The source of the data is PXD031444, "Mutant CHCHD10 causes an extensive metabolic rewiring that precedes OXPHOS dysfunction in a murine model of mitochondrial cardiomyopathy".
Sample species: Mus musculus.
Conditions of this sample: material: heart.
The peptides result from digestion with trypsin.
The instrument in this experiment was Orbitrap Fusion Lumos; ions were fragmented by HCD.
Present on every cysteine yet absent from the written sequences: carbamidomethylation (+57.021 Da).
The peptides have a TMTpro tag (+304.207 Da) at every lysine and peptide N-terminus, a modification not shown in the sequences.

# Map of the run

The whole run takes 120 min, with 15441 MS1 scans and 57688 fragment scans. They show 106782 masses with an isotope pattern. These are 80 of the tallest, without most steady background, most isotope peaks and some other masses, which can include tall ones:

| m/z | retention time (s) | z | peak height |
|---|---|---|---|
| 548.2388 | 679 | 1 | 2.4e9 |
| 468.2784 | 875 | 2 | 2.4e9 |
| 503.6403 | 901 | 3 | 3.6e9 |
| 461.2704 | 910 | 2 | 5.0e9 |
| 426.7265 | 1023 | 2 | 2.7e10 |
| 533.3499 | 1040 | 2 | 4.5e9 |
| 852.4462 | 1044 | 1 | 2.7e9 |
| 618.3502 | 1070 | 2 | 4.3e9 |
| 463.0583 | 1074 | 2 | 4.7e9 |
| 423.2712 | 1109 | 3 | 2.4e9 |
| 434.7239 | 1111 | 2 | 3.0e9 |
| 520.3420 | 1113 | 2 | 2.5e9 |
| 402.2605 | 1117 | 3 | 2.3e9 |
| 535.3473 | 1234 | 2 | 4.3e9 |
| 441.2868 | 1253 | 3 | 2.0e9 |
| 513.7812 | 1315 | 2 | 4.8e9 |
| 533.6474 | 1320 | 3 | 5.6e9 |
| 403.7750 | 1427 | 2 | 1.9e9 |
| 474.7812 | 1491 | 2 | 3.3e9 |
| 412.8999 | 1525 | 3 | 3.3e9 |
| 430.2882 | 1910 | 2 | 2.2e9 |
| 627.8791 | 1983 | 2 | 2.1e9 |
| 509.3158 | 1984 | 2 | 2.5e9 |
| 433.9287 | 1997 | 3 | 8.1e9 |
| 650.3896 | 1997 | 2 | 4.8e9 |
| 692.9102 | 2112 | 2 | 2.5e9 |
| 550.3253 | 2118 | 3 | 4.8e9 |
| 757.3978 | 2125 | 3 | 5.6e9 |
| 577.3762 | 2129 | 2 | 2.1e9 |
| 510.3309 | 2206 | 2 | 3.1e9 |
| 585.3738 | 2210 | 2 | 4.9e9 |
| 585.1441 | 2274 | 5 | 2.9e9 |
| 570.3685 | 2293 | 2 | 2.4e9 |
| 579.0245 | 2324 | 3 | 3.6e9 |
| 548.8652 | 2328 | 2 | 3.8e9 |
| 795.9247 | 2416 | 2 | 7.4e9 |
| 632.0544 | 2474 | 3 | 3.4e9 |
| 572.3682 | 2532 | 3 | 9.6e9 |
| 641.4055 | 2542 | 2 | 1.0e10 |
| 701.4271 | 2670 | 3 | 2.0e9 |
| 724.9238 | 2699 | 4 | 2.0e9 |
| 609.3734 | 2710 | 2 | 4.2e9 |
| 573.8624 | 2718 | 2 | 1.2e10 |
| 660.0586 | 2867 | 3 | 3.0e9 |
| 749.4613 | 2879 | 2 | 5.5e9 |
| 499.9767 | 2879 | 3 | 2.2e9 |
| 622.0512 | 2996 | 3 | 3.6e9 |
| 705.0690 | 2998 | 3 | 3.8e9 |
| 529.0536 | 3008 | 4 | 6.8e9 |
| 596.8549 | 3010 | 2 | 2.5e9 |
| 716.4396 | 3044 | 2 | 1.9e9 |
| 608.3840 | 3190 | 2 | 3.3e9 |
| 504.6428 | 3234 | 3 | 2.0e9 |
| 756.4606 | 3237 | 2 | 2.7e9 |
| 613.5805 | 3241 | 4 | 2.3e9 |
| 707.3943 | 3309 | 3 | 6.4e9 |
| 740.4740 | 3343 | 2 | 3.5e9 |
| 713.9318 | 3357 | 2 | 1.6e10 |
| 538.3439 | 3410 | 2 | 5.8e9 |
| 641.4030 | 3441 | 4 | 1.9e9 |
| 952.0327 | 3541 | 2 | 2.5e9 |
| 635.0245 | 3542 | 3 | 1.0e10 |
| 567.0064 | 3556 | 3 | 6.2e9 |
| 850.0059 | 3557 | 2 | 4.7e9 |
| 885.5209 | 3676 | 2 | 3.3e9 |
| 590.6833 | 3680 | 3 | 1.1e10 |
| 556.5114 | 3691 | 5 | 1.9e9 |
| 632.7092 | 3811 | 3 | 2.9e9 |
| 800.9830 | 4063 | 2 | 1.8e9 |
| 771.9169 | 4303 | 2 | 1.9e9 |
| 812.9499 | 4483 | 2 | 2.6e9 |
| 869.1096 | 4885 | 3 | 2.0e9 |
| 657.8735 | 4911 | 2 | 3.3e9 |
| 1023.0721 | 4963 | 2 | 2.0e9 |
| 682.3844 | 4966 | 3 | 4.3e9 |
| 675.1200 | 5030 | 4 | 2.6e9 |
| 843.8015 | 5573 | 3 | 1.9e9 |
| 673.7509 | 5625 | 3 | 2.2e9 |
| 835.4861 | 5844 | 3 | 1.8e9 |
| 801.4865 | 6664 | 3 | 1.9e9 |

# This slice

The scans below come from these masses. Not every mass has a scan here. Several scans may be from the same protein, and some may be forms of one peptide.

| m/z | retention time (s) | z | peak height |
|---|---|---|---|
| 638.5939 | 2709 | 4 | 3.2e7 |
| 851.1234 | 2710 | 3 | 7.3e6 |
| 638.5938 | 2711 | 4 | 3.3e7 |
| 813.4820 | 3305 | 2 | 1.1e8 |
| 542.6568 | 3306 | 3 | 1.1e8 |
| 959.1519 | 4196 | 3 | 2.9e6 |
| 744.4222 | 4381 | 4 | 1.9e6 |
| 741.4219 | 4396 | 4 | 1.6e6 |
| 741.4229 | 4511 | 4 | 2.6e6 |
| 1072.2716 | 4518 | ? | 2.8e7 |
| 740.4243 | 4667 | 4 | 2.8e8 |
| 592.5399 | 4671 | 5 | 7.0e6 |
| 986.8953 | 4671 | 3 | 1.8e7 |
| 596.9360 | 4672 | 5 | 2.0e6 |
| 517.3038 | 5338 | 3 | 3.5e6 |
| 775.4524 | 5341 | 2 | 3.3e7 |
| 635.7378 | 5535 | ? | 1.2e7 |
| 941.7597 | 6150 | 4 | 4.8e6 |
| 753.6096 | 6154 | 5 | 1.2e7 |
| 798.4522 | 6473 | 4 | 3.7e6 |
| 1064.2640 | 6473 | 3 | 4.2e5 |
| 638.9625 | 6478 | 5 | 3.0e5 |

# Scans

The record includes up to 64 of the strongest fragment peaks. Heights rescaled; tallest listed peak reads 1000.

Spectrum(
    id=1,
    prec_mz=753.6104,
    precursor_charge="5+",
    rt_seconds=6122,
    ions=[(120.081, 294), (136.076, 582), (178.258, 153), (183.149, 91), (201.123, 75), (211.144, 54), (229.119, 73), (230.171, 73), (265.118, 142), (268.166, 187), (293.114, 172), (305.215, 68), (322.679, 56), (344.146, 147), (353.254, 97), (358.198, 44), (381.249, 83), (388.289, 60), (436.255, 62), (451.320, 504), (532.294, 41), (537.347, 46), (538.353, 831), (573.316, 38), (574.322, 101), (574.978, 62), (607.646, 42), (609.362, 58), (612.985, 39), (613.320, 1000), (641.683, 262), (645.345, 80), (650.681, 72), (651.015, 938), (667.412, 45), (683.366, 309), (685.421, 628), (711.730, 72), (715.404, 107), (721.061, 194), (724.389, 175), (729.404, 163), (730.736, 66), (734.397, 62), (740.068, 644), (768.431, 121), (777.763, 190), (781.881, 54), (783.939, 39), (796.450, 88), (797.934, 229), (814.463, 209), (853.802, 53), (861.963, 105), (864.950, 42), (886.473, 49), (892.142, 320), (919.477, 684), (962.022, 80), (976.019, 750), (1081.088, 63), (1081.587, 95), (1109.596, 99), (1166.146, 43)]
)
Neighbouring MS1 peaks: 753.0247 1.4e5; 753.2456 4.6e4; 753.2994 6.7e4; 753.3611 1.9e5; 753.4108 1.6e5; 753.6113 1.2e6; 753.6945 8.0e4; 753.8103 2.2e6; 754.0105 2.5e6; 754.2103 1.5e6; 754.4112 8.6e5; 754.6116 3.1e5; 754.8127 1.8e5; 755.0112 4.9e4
Assignment: MHAAYIRPGGVHQDLPLGLLDDIYEFSK (99%)
Explained peaks: immonium F at 120.081; immonium Y at 136.076; int(LP-CO) at 183.149; int(DL-CO) at 201.123; int(LP) at 211.144; int(DL) at 229.119; int(YE-CO) at 265.118; int(PLG) at 268.166; int(YE) at 293.114; tag ion at 305.215; b3²⁺ at 322.679; int(LDD) at 344.146; b4²⁺ at 358.198; int(LPLG) at 381.249; b1 at 436.255; y1 at 451.320; b12³⁺ at 532.294; y2 at 538.353; b2 at 573.316; b7²⁺ at 574.322; b13³⁺ at 574.978; int(PLGLLD) at 609.362; b14³⁺ at 613.320; b15³⁺ at 651.015; y3-H2O at 667.412; b16³⁺ at 683.366; y3 at 685.421; b17³⁺ at 721.061; b11²⁺ at 729.404; b18³⁺ at 740.068; b19³⁺ at 777.763; y4-H2O at 796.450; b12²⁺ at 797.934; y4 at 814.463; b21³⁺ at 853.802; b13²⁺ at 861.963; b22³⁺ at 892.142; b14²⁺ at 919.477; b15²⁺ at 976.019; b17²⁺ at 1081.088; b17²⁺+i at 1081.587; b18²⁺ at 1109.596; b19²⁺ at 1166.146

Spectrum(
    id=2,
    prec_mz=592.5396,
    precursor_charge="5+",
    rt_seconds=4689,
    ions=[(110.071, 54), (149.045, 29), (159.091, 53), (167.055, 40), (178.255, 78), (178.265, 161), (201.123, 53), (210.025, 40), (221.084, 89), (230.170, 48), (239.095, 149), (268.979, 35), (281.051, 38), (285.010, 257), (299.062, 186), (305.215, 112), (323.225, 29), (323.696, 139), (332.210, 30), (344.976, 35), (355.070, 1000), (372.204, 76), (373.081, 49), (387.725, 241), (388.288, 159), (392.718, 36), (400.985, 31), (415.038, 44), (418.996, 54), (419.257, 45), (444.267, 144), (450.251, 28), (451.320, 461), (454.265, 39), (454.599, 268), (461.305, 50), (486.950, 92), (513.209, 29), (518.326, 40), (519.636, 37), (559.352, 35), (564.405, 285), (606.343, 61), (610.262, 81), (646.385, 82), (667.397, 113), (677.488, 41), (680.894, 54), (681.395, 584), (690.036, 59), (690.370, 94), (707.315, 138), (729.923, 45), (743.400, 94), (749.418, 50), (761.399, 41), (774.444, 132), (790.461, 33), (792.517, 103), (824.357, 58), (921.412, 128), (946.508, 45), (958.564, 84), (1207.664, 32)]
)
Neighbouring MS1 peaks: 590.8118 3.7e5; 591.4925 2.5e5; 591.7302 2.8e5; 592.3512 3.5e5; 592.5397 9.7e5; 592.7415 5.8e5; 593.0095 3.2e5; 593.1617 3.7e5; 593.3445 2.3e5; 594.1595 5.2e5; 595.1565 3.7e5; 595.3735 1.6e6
Assignment: ETAHWKPPPWNDVDILK (99%)
Explained peaks: immonium H at 110.071; immonium W at 159.091; tag ion at 305.215; b4²⁺ at 372.204; y1 at 451.320; b6³⁺ at 454.599; b7³⁺ at 486.950; int(PWND) at 513.209; y2 at 564.405; b3 at 606.343; int(PPWND) at 610.262; y3 at 677.488; b6²⁺ at 681.395; b12³⁺ at 690.036; b12³⁺+i at 690.370; int(PPPWND) at 707.315; b7²⁺ at 729.923; b4 at 743.400; b14³⁺ at 761.399; y4 at 792.517

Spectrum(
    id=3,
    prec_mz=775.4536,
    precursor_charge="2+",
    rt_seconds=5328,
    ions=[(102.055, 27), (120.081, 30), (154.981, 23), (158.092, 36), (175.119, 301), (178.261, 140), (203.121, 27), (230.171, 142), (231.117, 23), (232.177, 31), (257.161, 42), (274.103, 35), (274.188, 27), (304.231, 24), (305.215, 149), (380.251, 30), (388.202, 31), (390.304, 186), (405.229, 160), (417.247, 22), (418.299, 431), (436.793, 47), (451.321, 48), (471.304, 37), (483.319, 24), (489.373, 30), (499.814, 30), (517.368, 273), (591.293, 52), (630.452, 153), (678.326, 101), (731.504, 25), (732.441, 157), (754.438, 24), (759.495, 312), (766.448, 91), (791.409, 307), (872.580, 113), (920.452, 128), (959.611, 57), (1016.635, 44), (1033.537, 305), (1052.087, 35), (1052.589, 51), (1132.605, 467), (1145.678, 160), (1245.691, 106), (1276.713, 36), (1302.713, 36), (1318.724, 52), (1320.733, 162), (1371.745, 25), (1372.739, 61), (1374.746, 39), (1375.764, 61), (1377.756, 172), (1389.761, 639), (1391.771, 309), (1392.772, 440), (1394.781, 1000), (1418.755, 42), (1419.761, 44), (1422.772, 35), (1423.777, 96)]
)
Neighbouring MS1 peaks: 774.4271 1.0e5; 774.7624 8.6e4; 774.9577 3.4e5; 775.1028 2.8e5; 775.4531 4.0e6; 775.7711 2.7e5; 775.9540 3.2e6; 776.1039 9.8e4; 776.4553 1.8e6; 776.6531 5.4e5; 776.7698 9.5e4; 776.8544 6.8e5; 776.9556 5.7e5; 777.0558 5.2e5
Assignment: LVLELSGEMVR (99%)
Explained peaks: immonium E at 102.055; y1-NH3 at 158.092; y1 at 175.119; int(MV-CO) at 203.121; int(MV) at 231.117; y2-NH3 at 257.161; int(SGE) at 274.103; y2 at 274.188; tag ion at 305.215; y3-NH3 at 388.202; a1 at 390.304; y3 at 405.229; b1 at 418.299; a2 at 489.373; b2 at 517.368; y5 at 591.293; b3 at 630.452; y6 at 678.326; a4 at 731.504; b4 at 759.495; prec-H2O²⁺ at 766.448; y7 at 791.409; b5 at 872.580; y8 at 920.452; b6 at 959.611; b7 at 1016.635; y9 at 1033.537; y10 at 1132.605; b8 at 1145.678; b9 at 1276.713

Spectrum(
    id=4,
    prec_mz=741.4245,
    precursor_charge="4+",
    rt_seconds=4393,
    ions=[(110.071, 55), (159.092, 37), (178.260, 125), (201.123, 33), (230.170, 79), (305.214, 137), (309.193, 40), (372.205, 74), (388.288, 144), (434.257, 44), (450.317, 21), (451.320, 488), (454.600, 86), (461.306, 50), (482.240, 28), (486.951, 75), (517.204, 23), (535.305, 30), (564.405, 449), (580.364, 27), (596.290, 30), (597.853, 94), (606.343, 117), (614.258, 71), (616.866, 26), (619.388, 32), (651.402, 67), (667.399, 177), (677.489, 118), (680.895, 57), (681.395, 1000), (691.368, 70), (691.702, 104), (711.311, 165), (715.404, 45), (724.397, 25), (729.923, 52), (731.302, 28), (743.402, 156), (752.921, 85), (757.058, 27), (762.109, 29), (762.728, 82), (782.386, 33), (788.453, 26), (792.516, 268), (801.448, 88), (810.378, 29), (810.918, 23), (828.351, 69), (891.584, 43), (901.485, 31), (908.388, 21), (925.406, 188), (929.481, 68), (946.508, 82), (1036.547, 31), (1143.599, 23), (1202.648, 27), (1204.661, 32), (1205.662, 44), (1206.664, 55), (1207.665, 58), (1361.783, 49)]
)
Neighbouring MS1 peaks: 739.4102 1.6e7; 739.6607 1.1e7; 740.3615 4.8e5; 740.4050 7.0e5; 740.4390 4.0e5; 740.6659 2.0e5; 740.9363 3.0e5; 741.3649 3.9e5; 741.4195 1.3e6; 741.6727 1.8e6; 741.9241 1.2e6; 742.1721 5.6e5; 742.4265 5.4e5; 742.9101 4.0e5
Against scan 2, this peptide measures about 4.01 Da heavier. Shared peaks include that scan's b6²⁺, b6³⁺, b7²⁺, b7³⁺, y1, y2, y3 and y4. Moved by the same mass, divided by the ion's charge: scan 2's b12³⁺ to 691.368, b14³⁺ to 762.728.
Assignment: ETAHWKPPPW[+3.9949]NDVDILK (85%)
Explained peaks: immonium H at 110.071; immonium W at 159.092; tag ion at 305.214; b4²⁺ at 372.205; b1 at 434.257; y1 at 451.320; b6³⁺ at 454.600; int(PPPW[+3.9949]) at 482.240; b7³⁺ at 486.951; int(PW[+3.9949]ND) at 517.204; b2 at 535.305; y2 at 564.405; b3 at 606.343; int(PPW[+3.9949]ND) at 614.258; int(WK) at 619.388; y3 at 677.489; b6²⁺ at 681.395; b12³⁺ at 691.368; b12³⁺+i at 691.702; int(PPPW[+3.9949]ND) at 711.311; a4 at 715.404; b13³⁺ at 724.397; b7²⁺ at 729.923; int(PW[+3.9949]NDVD) at 731.302; b4 at 743.402; y10²⁺ at 752.921; b14³⁺ at 762.728; y4 at 792.516; y11²⁺ at 801.448; y5 at 891.584; a5 at 901.485; b5 at 929.481; b12²⁺ at 1036.547; b14²⁺ at 1143.599; b6 at 1361.783

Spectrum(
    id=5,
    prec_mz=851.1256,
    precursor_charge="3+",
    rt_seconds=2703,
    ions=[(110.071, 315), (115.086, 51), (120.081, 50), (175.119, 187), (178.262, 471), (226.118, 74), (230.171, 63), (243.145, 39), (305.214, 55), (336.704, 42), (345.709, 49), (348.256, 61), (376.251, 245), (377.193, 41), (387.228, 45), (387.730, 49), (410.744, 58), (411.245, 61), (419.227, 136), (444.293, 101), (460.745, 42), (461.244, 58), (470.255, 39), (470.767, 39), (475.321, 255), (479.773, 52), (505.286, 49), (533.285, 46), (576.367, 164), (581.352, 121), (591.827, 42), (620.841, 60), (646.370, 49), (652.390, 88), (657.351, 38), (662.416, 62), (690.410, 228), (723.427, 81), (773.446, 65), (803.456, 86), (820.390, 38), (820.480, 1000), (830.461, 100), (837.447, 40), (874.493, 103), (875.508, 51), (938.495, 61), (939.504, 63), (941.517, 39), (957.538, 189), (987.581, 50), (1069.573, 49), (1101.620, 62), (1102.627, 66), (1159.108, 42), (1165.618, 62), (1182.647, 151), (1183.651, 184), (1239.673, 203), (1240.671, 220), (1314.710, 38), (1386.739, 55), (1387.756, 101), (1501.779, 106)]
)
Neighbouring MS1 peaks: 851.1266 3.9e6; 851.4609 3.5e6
Assignment: AVTNM[+15.9949]TLNFGPQHPAAHGVLR (99%)
Explained peaks: immonium H at 110.071; immonium F at 120.081; y1 at 175.119; int(PQ) at 226.118; tag ion at 305.214; a1 at 348.256; b1 at 376.251; int(HPAA) at 377.193; y8²⁺ at 410.744; y8²⁺+i at 411.245; y4 at 444.293; b2 at 475.321; int(PAAHGV) at 533.285; b3 at 576.367; y5 at 581.352; y11²⁺ at 591.827; y6 at 652.390; a4 at 662.416; b4 at 690.410; y7 at 723.427; b5-CH4SO at 773.446; y8-NH3 at 803.456; y8 at 820.480; b5 at 837.447; b6-CH4SO at 874.493; b6 at 938.495; b6+i at 939.504; y9 at 957.538; b7-CH4SO at 987.581; b8-CH4SO at 1101.620; b8-CH4SO+i at 1102.627; b8 at 1165.618; y11 at 1182.647; y11+i at 1183.651; y12 at 1239.673; y12+i at 1240.671; y13 at 1386.739

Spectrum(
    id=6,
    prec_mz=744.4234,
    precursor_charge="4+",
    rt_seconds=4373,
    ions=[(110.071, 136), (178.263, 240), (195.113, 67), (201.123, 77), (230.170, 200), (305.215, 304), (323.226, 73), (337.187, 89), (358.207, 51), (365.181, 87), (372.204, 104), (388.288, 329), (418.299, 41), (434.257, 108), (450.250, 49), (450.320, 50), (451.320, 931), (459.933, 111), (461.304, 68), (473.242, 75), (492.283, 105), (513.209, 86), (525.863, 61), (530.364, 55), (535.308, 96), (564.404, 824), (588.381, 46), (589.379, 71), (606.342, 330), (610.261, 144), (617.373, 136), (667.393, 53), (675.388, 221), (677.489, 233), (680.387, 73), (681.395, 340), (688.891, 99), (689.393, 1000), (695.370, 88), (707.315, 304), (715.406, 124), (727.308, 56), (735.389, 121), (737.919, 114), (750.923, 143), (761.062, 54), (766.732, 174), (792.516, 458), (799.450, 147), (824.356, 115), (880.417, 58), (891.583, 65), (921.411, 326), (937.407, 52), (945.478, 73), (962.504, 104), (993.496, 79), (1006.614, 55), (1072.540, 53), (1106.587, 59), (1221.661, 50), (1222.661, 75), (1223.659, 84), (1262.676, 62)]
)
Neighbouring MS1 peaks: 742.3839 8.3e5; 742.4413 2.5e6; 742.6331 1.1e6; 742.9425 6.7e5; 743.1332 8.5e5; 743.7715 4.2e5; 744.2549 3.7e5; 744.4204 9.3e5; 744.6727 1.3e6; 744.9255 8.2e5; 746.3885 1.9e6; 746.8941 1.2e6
Against scan 2, this peptide measures about 16.00 Da heavier. Shared peaks include scan 2's b3, b4²⁺, y1, y2, y3 and y4. Moved by the same mass, divided by the ion's charge: scan 2's b6²⁺ to 689.393, b6³⁺ to 459.933, b7²⁺ to 737.919, b7³⁺ to 492.283, b12³⁺ to 695.370.
Assignment: ETAHW[+15.9949]KPPPWNDVDILK (80%); alternatively ETAH[+15.9949]WKPPPWNDVDILK (10%)
Explained peaks (first sequence): immonium H at 110.071; int(PP) at 195.113; tag ion at 305.215; b4²⁺ at 372.204; b1 at 434.257; y1 at 451.320; b6³⁺ at 459.933; b5²⁺ at 473.242; b7³⁺ at 492.283; int(PWND) at 513.209; int(KP) at 530.364; b2 at 535.308; y2 at 564.404; b3 at 606.342; int(PPWND) at 610.261; y3 at 677.489; b6-H2O²⁺ at 680.387; b6²⁺ at 689.393; b12³⁺ at 695.370; int(PPPWND) at 707.315; int(PWNDVD) at 727.308; b7²⁺ at 737.919; y10²⁺ at 750.923; b14³⁺ at 766.732; y4 at 792.516; y11²⁺ at 799.450; y5 at 891.583; b5 at 945.478; y6 at 1006.614; b16²⁺ at 1262.676

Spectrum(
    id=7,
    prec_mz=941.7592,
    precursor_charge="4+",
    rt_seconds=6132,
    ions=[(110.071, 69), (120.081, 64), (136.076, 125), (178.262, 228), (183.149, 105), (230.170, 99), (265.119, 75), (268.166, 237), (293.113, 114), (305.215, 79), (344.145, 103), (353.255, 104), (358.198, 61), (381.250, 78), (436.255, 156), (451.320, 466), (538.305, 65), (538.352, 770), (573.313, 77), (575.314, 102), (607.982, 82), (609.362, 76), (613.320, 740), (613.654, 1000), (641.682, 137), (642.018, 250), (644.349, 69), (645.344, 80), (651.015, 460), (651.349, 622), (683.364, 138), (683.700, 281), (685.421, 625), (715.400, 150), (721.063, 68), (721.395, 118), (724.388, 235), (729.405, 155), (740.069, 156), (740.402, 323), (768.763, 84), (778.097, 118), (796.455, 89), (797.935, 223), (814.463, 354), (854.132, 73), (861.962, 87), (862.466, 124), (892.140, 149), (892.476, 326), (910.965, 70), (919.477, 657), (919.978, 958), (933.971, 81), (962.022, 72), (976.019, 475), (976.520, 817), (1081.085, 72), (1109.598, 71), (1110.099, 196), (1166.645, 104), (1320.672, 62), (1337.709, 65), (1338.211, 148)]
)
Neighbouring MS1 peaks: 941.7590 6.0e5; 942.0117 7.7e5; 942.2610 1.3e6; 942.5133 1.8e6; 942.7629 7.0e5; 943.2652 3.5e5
The same neutral mass as scan 1, in a different charge state and at about the same time. Shared peaks include scan 1's b17³⁺, b18²⁺, b18³⁺, b22³⁺, y1, y2, y3 and y4.
Assignment: MHAAYIRPGGVHQDLPLGLLDDIYEFSK (99%)
Explained peaks: immonium H at 110.071; immonium F at 120.081; immonium Y at 136.076; int(YE-CO) at 265.119; int(PLG) at 268.166; int(YE) at 293.113; tag ion at 305.215; int(LDD) at 344.145; b4²⁺ at 358.198; int(LPLG) at 381.250; b1 at 436.255; y1 at 451.320; y2 at 538.352; b2 at 573.313; int(PLGLLD) at 609.362; b14³⁺ at 613.320; b14³⁺+i at 613.654; b3 at 644.349; b15³⁺ at 651.015; b15³⁺+i at 651.349; b16³⁺ at 683.364; b16³⁺+i at 683.700; y3 at 685.421; b17³⁺ at 721.063; b17³⁺+i at 721.395; b11²⁺ at 729.405; b18³⁺ at 740.069; b18³⁺+i at 740.402; y4-H2O at 796.455; b12²⁺ at 797.935; y4 at 814.463; b13²⁺ at 861.962; b13²⁺+i at 862.466; b22³⁺ at 892.140; b22³⁺+i at 892.476; b14-NH3²⁺ at 910.965; b14²⁺ at 919.477; b14²⁺+i at 919.978; b15²⁺ at 976.019; b15²⁺+i at 976.520; b17²⁺ at 1081.085; b18²⁺ at 1109.598; y8 at 1320.672; b22²⁺ at 1337.709; b22²⁺+i at 1338.211

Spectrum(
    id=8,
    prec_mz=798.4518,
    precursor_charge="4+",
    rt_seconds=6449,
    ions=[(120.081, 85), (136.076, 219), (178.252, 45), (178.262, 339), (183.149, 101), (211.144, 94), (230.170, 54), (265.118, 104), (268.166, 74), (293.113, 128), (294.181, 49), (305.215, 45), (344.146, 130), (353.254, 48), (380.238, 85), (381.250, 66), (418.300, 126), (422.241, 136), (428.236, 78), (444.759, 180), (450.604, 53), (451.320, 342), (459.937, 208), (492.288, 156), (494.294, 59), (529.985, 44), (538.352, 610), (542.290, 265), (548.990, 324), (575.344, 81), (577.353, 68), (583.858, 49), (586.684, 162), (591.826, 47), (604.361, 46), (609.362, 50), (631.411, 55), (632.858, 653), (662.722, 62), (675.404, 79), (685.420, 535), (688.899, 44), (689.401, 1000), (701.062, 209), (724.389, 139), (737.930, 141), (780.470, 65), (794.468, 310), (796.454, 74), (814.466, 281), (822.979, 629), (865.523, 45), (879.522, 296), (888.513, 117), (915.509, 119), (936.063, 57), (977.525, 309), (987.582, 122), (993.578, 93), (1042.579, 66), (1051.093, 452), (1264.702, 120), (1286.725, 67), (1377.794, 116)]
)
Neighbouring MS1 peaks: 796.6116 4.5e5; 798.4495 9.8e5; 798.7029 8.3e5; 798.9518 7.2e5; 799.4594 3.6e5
Compared with scan 7, this peptide measures about 573.23 Da lighter. The peaks in common include scan 7's y1, y2, y3 and y4. Shifted by that mass, divided by the ion's charge: that scan's b13²⁺ to 575.344 (b8²⁺ here), b14²⁺ to 632.858 (b9²⁺ here), b14³⁺ to 422.241 (b9³⁺ here), b15²⁺ to 689.401 (b10²⁺ here), b15³⁺ to 459.937 (b10³⁺ here).
Assignment: IRPGGVHQDLPLGLLDDIYEFSK (99%)
Explained peaks: immonium F at 120.081; immonium Y at 136.076; int(LP-CO) at 183.149; int(LP) at 211.144; int(YE-CO) at 265.118; int(PLG) at 268.166; int(YE) at 293.113; tag ion at 305.215; int(LDD) at 344.146; int(LPLG) at 381.250; b1 at 418.300; b9³⁺ at 422.241; y1 at 451.320; b10³⁺ at 459.937; b11³⁺ at 492.288; b12³⁺ at 529.985; y2 at 538.352; b13³⁺ at 548.990; b8²⁺ at 575.344; b14³⁺ at 586.684; int(PLGLLD) at 609.362; b9²⁺ at 632.858; b16³⁺ at 662.722; y3 at 685.420; b10²⁺ at 689.401; b17³⁺ at 701.062; b11²⁺ at 737.930; b12²⁺ at 794.468; y4-H2O at 796.454; y4 at 814.466; b13²⁺ at 822.979; b14²⁺ at 879.522; b15²⁺ at 936.063; y5 at 977.525; b16²⁺ at 993.578; b17-NH3²⁺ at 1042.579; b17²⁺ at 1051.093; b9 at 1264.702; b10 at 1377.794

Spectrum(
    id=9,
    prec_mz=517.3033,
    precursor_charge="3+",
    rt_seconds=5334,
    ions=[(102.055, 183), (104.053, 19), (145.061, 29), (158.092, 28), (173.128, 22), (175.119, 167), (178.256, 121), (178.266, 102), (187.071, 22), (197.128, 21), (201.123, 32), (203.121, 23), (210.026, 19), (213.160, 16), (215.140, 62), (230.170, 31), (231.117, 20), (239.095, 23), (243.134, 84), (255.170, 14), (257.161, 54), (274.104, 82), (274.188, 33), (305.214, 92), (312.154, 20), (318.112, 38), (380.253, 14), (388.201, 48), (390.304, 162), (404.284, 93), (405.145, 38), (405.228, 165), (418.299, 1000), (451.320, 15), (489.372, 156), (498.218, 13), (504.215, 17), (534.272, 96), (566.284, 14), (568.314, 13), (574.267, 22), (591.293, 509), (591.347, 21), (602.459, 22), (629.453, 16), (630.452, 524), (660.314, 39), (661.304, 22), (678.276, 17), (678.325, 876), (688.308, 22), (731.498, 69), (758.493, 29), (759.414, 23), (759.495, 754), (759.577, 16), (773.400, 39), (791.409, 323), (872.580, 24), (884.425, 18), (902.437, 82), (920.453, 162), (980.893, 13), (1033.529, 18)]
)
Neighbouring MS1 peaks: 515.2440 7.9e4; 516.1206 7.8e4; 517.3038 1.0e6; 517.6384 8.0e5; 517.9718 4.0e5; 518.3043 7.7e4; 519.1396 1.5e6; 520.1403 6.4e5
The same neutral mass as scan 3, in a different charge state and at about the same time. Recurring here: scan 3's y1, y2, y3, y5, y6, y7, y8 and y9.
Assignment: LVLELSGEMVR (99%)
Explained peaks: immonium E at 102.055; immonium M at 104.053; int(SG) at 145.061; y1-NH3 at 158.092; int(LS-CO) at 173.128; y1 at 175.119; int(GE) at 187.071; int(LS) at 201.123; int(MV-CO) at 203.121; int(VL) at 213.160; int(LE-CO) at 215.140; int(MV) at 231.117; int(LE) at 243.134; y2-NH3 at 257.161; int(SGE) at 274.104; y2 at 274.188; tag ion at 305.214; int(GEM) at 318.112; y3-NH3 at 388.201; a1 at 390.304; int(SGEM) at 405.145; y3 at 405.228; b1 at 418.299; a2 at 489.372; y4 at 534.272; y5-NH3 at 574.267; y5 at 591.293; a3 at 602.459; b3 at 630.452; y6-H2O at 660.314; y6-NH3 at 661.304; y6 at 678.325; a4 at 731.498; b4 at 759.495; y7-H2O at 773.400; y7 at 791.409; b5 at 872.580; y8-H2O at 902.437; y8 at 920.453; y9 at 1033.529

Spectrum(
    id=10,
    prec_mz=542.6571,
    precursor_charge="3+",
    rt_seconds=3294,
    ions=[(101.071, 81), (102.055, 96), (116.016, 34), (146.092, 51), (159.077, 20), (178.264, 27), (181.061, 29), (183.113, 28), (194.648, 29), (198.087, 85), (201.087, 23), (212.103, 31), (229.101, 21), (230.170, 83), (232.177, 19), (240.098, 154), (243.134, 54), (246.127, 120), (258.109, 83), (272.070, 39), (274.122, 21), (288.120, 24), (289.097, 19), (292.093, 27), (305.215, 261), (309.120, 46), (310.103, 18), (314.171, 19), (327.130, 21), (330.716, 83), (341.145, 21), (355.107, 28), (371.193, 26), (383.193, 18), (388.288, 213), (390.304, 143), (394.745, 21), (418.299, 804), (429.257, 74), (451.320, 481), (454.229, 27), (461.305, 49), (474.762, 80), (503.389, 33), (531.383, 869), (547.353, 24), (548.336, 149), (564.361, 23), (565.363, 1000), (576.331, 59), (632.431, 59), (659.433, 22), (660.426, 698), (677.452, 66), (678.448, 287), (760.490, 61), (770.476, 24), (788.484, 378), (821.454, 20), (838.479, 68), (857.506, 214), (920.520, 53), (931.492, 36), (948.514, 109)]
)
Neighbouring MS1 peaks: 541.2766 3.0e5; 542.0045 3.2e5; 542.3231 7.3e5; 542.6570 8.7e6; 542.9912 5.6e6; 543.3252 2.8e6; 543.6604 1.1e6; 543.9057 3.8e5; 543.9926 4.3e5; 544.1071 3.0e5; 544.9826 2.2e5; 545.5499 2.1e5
Assignment: IIEQCLNK (99%)
Explained peaks: immonium Q at 101.071; immonium E at 102.055; int(EQ-H2O) at 240.098; int(IE) at 243.134; int(CL-CO) at 246.127; int(EQ) at 258.109; int(CL) at 274.122; int(QC) at 289.097; tag ion at 305.215; int(IEQ) at 371.193; a1 at 390.304; b1 at 418.299; y1 at 451.320; a2 at 503.389; b2 at 531.383; y2-H2O at 547.353; y2-NH3 at 548.336; y2 at 565.363; a3 at 632.431; b3 at 660.426; y3 at 678.448; a4 at 760.490; b4-H2O at 770.476; b4 at 788.484; y4-NH3 at 821.454; y4 at 838.479; a5 at 920.520; b5-NH3 at 931.492; b5 at 948.514

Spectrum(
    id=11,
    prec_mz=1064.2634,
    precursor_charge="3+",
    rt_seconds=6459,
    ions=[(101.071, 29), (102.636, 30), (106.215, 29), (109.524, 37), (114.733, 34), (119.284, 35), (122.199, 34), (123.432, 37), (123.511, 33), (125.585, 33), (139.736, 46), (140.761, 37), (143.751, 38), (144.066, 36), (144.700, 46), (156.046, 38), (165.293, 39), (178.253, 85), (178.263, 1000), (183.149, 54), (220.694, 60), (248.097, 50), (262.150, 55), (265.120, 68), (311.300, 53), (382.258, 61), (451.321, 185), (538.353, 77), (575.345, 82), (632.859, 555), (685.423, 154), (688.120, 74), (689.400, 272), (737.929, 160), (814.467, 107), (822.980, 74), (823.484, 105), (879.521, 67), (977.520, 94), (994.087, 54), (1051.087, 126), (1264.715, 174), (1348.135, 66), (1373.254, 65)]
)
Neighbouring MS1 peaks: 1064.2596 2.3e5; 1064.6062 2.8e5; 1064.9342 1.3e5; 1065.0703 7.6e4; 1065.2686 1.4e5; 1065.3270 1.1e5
Same neutral mass as scan 8, in a different charge state and at about the same time. Shared peaks include scan 8's b13²⁺, b14²⁺, b17²⁺, y1, y2, y3, y4 and y5.
Assignment: IRPGGVHQDLPLGLLDDIYEFSK (99%)
Explained peaks: immonium Q at 101.071; y1 at 451.321; y2 at 538.353; b8²⁺ at 575.345; b9²⁺ at 632.859; y3 at 685.423; b10²⁺ at 689.400; b11²⁺ at 737.929; y4 at 814.467; b13²⁺ at 822.980; b13²⁺+i at 823.484; b14²⁺ at 879.521; y5 at 977.520; b17²⁺ at 1051.087; b9 at 1264.715

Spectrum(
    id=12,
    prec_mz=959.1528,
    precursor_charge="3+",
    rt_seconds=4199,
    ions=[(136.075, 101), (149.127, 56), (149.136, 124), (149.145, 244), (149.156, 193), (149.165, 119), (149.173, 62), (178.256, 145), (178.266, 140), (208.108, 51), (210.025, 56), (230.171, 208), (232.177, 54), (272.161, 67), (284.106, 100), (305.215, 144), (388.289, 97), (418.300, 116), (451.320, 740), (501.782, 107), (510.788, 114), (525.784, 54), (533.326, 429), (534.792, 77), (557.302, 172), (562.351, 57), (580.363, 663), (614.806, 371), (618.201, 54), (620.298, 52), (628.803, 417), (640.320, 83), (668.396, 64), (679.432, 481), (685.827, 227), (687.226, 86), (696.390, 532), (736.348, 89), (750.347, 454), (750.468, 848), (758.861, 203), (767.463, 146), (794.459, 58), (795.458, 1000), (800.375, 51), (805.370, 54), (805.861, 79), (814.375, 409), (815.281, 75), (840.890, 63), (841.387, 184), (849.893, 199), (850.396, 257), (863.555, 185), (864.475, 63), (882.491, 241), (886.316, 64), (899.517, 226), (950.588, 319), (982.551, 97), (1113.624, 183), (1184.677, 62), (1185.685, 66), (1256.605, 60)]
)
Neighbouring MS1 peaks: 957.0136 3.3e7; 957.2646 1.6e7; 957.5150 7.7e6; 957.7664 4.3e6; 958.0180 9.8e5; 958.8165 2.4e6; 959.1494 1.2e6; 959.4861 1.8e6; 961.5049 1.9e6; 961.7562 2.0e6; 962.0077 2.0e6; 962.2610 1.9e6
Assignment: LDYVSM[+15.9949]MCNEQAYSIAVEK (50%); alternatively LDYVSMM[+15.9949]CNEQAYSIAVEK (40%)
Explained peaks (first sequence): immonium Y at 136.075; int(SIA) at 272.161; tag ion at 305.215; b1 at 418.300; y1 at 451.320; b2 at 533.326; y2-H2O at 562.351; y2 at 580.363; a3 at 668.396; y3 at 679.432; b3 at 696.390; y4 at 750.468; a4 at 767.463; b4 at 795.458; y5 at 863.555; b5-H2O at 864.475; b5 at 882.491; y6 at 950.588; y8 at 1184.677; y8+i at 1185.685; b8-CH4SO at 1256.605

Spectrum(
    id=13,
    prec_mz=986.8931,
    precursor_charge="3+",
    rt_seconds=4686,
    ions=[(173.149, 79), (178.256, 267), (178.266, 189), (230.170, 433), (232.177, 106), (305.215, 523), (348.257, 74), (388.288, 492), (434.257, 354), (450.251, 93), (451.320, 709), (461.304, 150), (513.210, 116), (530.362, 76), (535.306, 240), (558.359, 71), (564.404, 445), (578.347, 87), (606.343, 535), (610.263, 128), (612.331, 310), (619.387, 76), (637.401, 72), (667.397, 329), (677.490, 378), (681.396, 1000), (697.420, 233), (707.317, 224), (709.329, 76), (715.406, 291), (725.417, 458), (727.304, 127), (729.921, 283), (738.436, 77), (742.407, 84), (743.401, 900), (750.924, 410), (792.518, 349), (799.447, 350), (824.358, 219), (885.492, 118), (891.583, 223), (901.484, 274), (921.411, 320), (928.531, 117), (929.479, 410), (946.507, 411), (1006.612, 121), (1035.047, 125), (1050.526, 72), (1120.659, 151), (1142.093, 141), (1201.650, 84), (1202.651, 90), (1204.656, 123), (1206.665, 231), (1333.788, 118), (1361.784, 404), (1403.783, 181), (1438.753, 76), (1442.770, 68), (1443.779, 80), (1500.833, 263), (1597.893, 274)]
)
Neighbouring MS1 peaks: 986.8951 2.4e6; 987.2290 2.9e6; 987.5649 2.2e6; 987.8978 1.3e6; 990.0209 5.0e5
Same neutral mass as scan 2, at another charge and at about the same time. Shared peaks include that scan's b3, b4, b6²⁺, b7²⁺, y1, y2, y3 and y4.
Assignment: ETAHWKPPPWNDVDILK (99%)
Explained peaks: tag ion at 305.215; b1 at 434.257; y1 at 451.320; int(PWND) at 513.210; int(KP) at 530.362; b2 at 535.306; y2 at 564.404; a3 at 578.347; b3 at 606.343; int(PPWND) at 610.263; int(WK) at 619.387; y3 at 677.490; b6²⁺ at 681.396; int(PPPWND) at 707.317; int(PPWNDV) at 709.329; a4 at 715.406; int(PWNDVD) at 727.304; b7²⁺ at 729.921; y10-NH3²⁺ at 742.407; b4 at 743.401; y10²⁺ at 750.924; y4 at 792.518; y11²⁺ at 799.447; y5 at 891.583; a5 at 901.484; b5 at 929.479; y6 at 1006.612; y7 at 1120.659; a6 at 1333.788; b6 at 1361.784; y9 at 1403.783; y10 at 1500.833; y11 at 1597.893

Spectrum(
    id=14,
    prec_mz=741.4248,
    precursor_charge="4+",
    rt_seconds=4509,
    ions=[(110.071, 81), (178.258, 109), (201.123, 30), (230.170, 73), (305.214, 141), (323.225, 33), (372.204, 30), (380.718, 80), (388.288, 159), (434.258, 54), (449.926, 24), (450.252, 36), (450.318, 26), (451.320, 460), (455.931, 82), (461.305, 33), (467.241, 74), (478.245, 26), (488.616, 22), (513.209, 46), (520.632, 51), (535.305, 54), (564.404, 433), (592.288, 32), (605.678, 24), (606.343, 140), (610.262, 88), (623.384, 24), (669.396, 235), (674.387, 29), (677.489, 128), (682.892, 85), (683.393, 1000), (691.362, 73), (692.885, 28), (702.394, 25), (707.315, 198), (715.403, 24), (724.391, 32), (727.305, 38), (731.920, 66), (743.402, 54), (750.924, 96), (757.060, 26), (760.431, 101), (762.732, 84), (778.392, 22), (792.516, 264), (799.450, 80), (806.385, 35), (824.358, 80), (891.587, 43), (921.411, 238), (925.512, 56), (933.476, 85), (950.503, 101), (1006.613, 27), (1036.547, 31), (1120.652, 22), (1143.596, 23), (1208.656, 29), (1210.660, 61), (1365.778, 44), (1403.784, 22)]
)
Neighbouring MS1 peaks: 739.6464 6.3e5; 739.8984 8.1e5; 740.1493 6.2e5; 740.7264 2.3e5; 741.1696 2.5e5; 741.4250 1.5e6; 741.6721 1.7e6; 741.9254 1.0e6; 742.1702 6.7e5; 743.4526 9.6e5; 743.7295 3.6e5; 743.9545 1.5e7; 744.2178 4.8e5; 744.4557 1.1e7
The same precursor as scan 4, but 2 min later. A modification may sit on another residue here, which would move the fragments between the two sites. Shared peaks include that scan's b13³⁺, b14²⁺, b14³⁺, y1, y2, y3, y4 and y5.
Assignment: ETAHW[+3.9949]KPPPWNDVDILK (90%)
Explained peaks: immonium H at 110.071; tag ion at 305.214; b4²⁺ at 372.204; b1 at 434.258; y1 at 451.320; b6³⁺ at 455.931; b5²⁺ at 467.241; int(PPPW) at 478.245; int(PWND) at 513.209; b8³⁺ at 520.632; b2 at 535.305; y2 at 564.404; int(PPPWN) at 592.288; b3 at 606.343; int(PPWND) at 610.262; int(W[+3.9949]K) at 623.384; b6-H2O²⁺ at 674.387; y3 at 677.489; b6²⁺ at 683.393; b12³⁺ at 691.362; y9²⁺ at 702.394; int(PPPWND) at 707.315; a4 at 715.403; b13³⁺ at 724.391; int(PWNDVD) at 727.305; b7²⁺ at 731.920; b4 at 743.402; y10²⁺ at 750.924; b14³⁺ at 762.732; y4 at 792.516; y11²⁺ at 799.450; y5 at 891.587; b5 at 933.476; y6 at 1006.613; b12²⁺ at 1036.547; y7 at 1120.652; b14²⁺ at 1143.596; b6 at 1365.778; y9 at 1403.784

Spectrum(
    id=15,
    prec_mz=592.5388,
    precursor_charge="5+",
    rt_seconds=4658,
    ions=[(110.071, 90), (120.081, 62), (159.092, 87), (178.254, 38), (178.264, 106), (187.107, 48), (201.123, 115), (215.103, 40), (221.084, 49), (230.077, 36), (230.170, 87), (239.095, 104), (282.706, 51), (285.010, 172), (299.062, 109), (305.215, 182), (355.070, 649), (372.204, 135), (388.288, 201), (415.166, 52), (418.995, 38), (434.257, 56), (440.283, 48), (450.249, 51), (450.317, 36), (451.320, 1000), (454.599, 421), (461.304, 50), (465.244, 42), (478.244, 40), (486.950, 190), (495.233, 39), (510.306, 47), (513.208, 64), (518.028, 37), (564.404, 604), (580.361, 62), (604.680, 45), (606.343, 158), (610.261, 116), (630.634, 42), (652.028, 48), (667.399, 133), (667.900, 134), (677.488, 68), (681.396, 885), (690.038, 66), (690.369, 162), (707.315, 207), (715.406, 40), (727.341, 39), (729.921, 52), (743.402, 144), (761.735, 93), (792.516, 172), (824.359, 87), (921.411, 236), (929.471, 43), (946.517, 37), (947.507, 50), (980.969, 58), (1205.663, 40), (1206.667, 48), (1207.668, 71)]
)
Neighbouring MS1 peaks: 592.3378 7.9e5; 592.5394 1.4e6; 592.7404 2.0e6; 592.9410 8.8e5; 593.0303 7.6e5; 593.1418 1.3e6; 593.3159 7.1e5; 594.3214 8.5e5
Same neutral mass as scan 13, in a different charge state and at about the same time. Recurring here: that scan's b3, b4, b6²⁺, b7²⁺, y1, y2, y3 and y4.
Assignment: ETAHWKPPPWNDVDILK (99%)
Explained peaks: immonium H at 110.071; immonium W at 159.092; int(DV-CO) at 187.107; int(DV) at 215.103; int(ND) at 230.077; y2²⁺ at 282.706; tag ion at 305.215; b4²⁺ at 372.204; b1 at 434.257; y1 at 451.320; b6³⁺ at 454.599; b5²⁺ at 465.244; int(PPPW) at 478.244; b7³⁺ at 486.950; int(PPWN) at 495.233; int(PWND) at 513.208; y2 at 564.404; b3 at 606.343; int(PPWND) at 610.261; y3 at 677.488; b6²⁺ at 681.396; b12³⁺ at 690.038; int(PPPWND) at 707.315; a4 at 715.406; b7²⁺ at 729.921; b4 at 743.402; y4 at 792.516

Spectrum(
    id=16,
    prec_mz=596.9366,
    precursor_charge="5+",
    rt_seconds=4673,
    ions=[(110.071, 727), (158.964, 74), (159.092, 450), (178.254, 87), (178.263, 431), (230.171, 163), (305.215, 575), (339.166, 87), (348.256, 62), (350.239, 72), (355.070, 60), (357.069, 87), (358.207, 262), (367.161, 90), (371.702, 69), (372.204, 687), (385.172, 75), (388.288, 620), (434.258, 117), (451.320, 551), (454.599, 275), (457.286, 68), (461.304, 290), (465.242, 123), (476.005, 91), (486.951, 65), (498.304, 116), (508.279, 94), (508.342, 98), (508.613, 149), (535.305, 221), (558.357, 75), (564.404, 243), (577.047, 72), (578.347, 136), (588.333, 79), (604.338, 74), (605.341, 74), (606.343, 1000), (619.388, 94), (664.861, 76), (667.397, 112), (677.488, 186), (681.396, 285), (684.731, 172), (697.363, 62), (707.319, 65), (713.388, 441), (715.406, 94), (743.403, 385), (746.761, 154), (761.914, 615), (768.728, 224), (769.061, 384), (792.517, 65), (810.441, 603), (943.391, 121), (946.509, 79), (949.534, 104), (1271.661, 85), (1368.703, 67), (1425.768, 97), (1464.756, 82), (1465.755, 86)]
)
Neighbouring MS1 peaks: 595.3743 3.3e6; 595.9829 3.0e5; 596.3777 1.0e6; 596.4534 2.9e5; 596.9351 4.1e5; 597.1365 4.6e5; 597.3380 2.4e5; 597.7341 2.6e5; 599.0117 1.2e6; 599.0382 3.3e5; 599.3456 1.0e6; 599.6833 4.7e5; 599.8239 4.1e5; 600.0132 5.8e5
Against scan 2, the neutral mass is about 21.99 Da heavier. Recurring here: that scan's b4, b4²⁺, b6²⁺, b6³⁺, b7³⁺, y1, y2 and y3. Shifted by that mass, divided by the ion's charge: scan 2's b14³⁺ to 768.728.
Assignment: ETAHWKPPPWNDVDILK with a sodium ion in place of a proton (+21.982 Da); the site is not settled (90%)
Explained peaks: immonium H at 110.071; immonium W at 159.092; tag ion at 305.215; b4²⁺ at 372.204; b1 at 434.258; y1 at 451.320; b6³⁺ at 454.599; y5²⁺ at 457.286; b5²⁺ at 465.242; b7³⁺ at 486.951; b2 at 535.305; y2 at 564.404; a3 at 578.347; b3-H2O at 588.333; b3 at 606.343; int(WK) at 619.388; y8²⁺ at 664.861; y3 at 677.488; b6²⁺ at 681.396; y12³⁺ at 684.731; int(PPPWND) at 707.319; y9²⁺ at 713.388; a4 at 715.406; b4 at 743.403; y13³⁺ at 746.761; y10²⁺ at 761.914; b14³⁺ at 768.728; b14³⁺+i at 769.061; y11²⁺ at 810.441; y9 at 1425.768

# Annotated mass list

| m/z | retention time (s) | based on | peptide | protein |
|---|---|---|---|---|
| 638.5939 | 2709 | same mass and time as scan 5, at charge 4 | AVTNM[+15.9949]TLNFGPQHPAAHGVLR | Ndufs2 |
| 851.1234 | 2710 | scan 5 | AVTNM[+15.9949]TLNFGPQHPAAHGVLR | Ndufs2 |
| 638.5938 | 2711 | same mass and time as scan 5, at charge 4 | AVTNM[+15.9949]TLNFGPQHPAAHGVLR | Ndufs2 |
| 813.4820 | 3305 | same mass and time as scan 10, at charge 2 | IIEQCLNK | Ndufs2 |
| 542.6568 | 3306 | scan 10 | IIEQCLNK | Ndufs2 |
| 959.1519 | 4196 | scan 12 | LDYVSM[+15.9949]MCNEQAYSIAVEK (site uncertain) | Ndufs2 |
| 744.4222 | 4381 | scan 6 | ETAHW[+15.9949]KPPPWNDVDILK (site uncertain) | Ndufs2 |
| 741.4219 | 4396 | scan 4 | ETAHWKPPPW[+3.9949]NDVDILK | Ndufs2 |
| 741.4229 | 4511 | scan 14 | ETAHW[+3.9949]KPPPWNDVDILK | Ndufs2 |
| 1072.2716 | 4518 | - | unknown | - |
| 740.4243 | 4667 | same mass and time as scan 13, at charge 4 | ETAHWKPPPWNDVDILK | Ndufs2 |
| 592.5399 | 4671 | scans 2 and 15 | ETAHWKPPPWNDVDILK | Ndufs2 |
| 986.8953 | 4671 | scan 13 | ETAHWKPPPWNDVDILK | Ndufs2 |
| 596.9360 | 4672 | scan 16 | ETAHWKPPPWNDVDILK + a sodium ion in place of a proton (+21.982 Da) (site open) | Ndufs2 |
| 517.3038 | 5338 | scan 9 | LVLELSGEMVR | Ndufs2 |
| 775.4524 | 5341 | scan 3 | LVLELSGEMVR | Ndufs2 |
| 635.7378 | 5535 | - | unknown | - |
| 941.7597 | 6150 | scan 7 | MHAAYIRPGGVHQDLPLGLLDDIYEFSK | Ndufs2 |
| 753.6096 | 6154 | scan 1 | MHAAYIRPGGVHQDLPLGLLDDIYEFSK | Ndufs2 |
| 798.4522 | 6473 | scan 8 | IRPGGVHQDLPLGLLDDIYEFSK | Ndufs2 |
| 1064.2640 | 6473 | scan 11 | IRPGGVHQDLPLGLLDDIYEFSK | Ndufs2 |
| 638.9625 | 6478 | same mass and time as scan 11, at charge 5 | IRPGGVHQDLPLGLLDDIYEFSK | Ndufs2 |

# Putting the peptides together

- Scans 1, 2, 3, 4, 5, 6, 7, 8, 9, 10, 11, 12, 13, 14, 15 and 16: 7 peptides of NADH dehydrogenase [ubiquinone] iron-sulfur protein 2, mitochondrial (Ndufs2, Q91WD5). These scans cover residues 57-73, 76-107, 139-157, 222-249 and 343-350 of its 463 residues.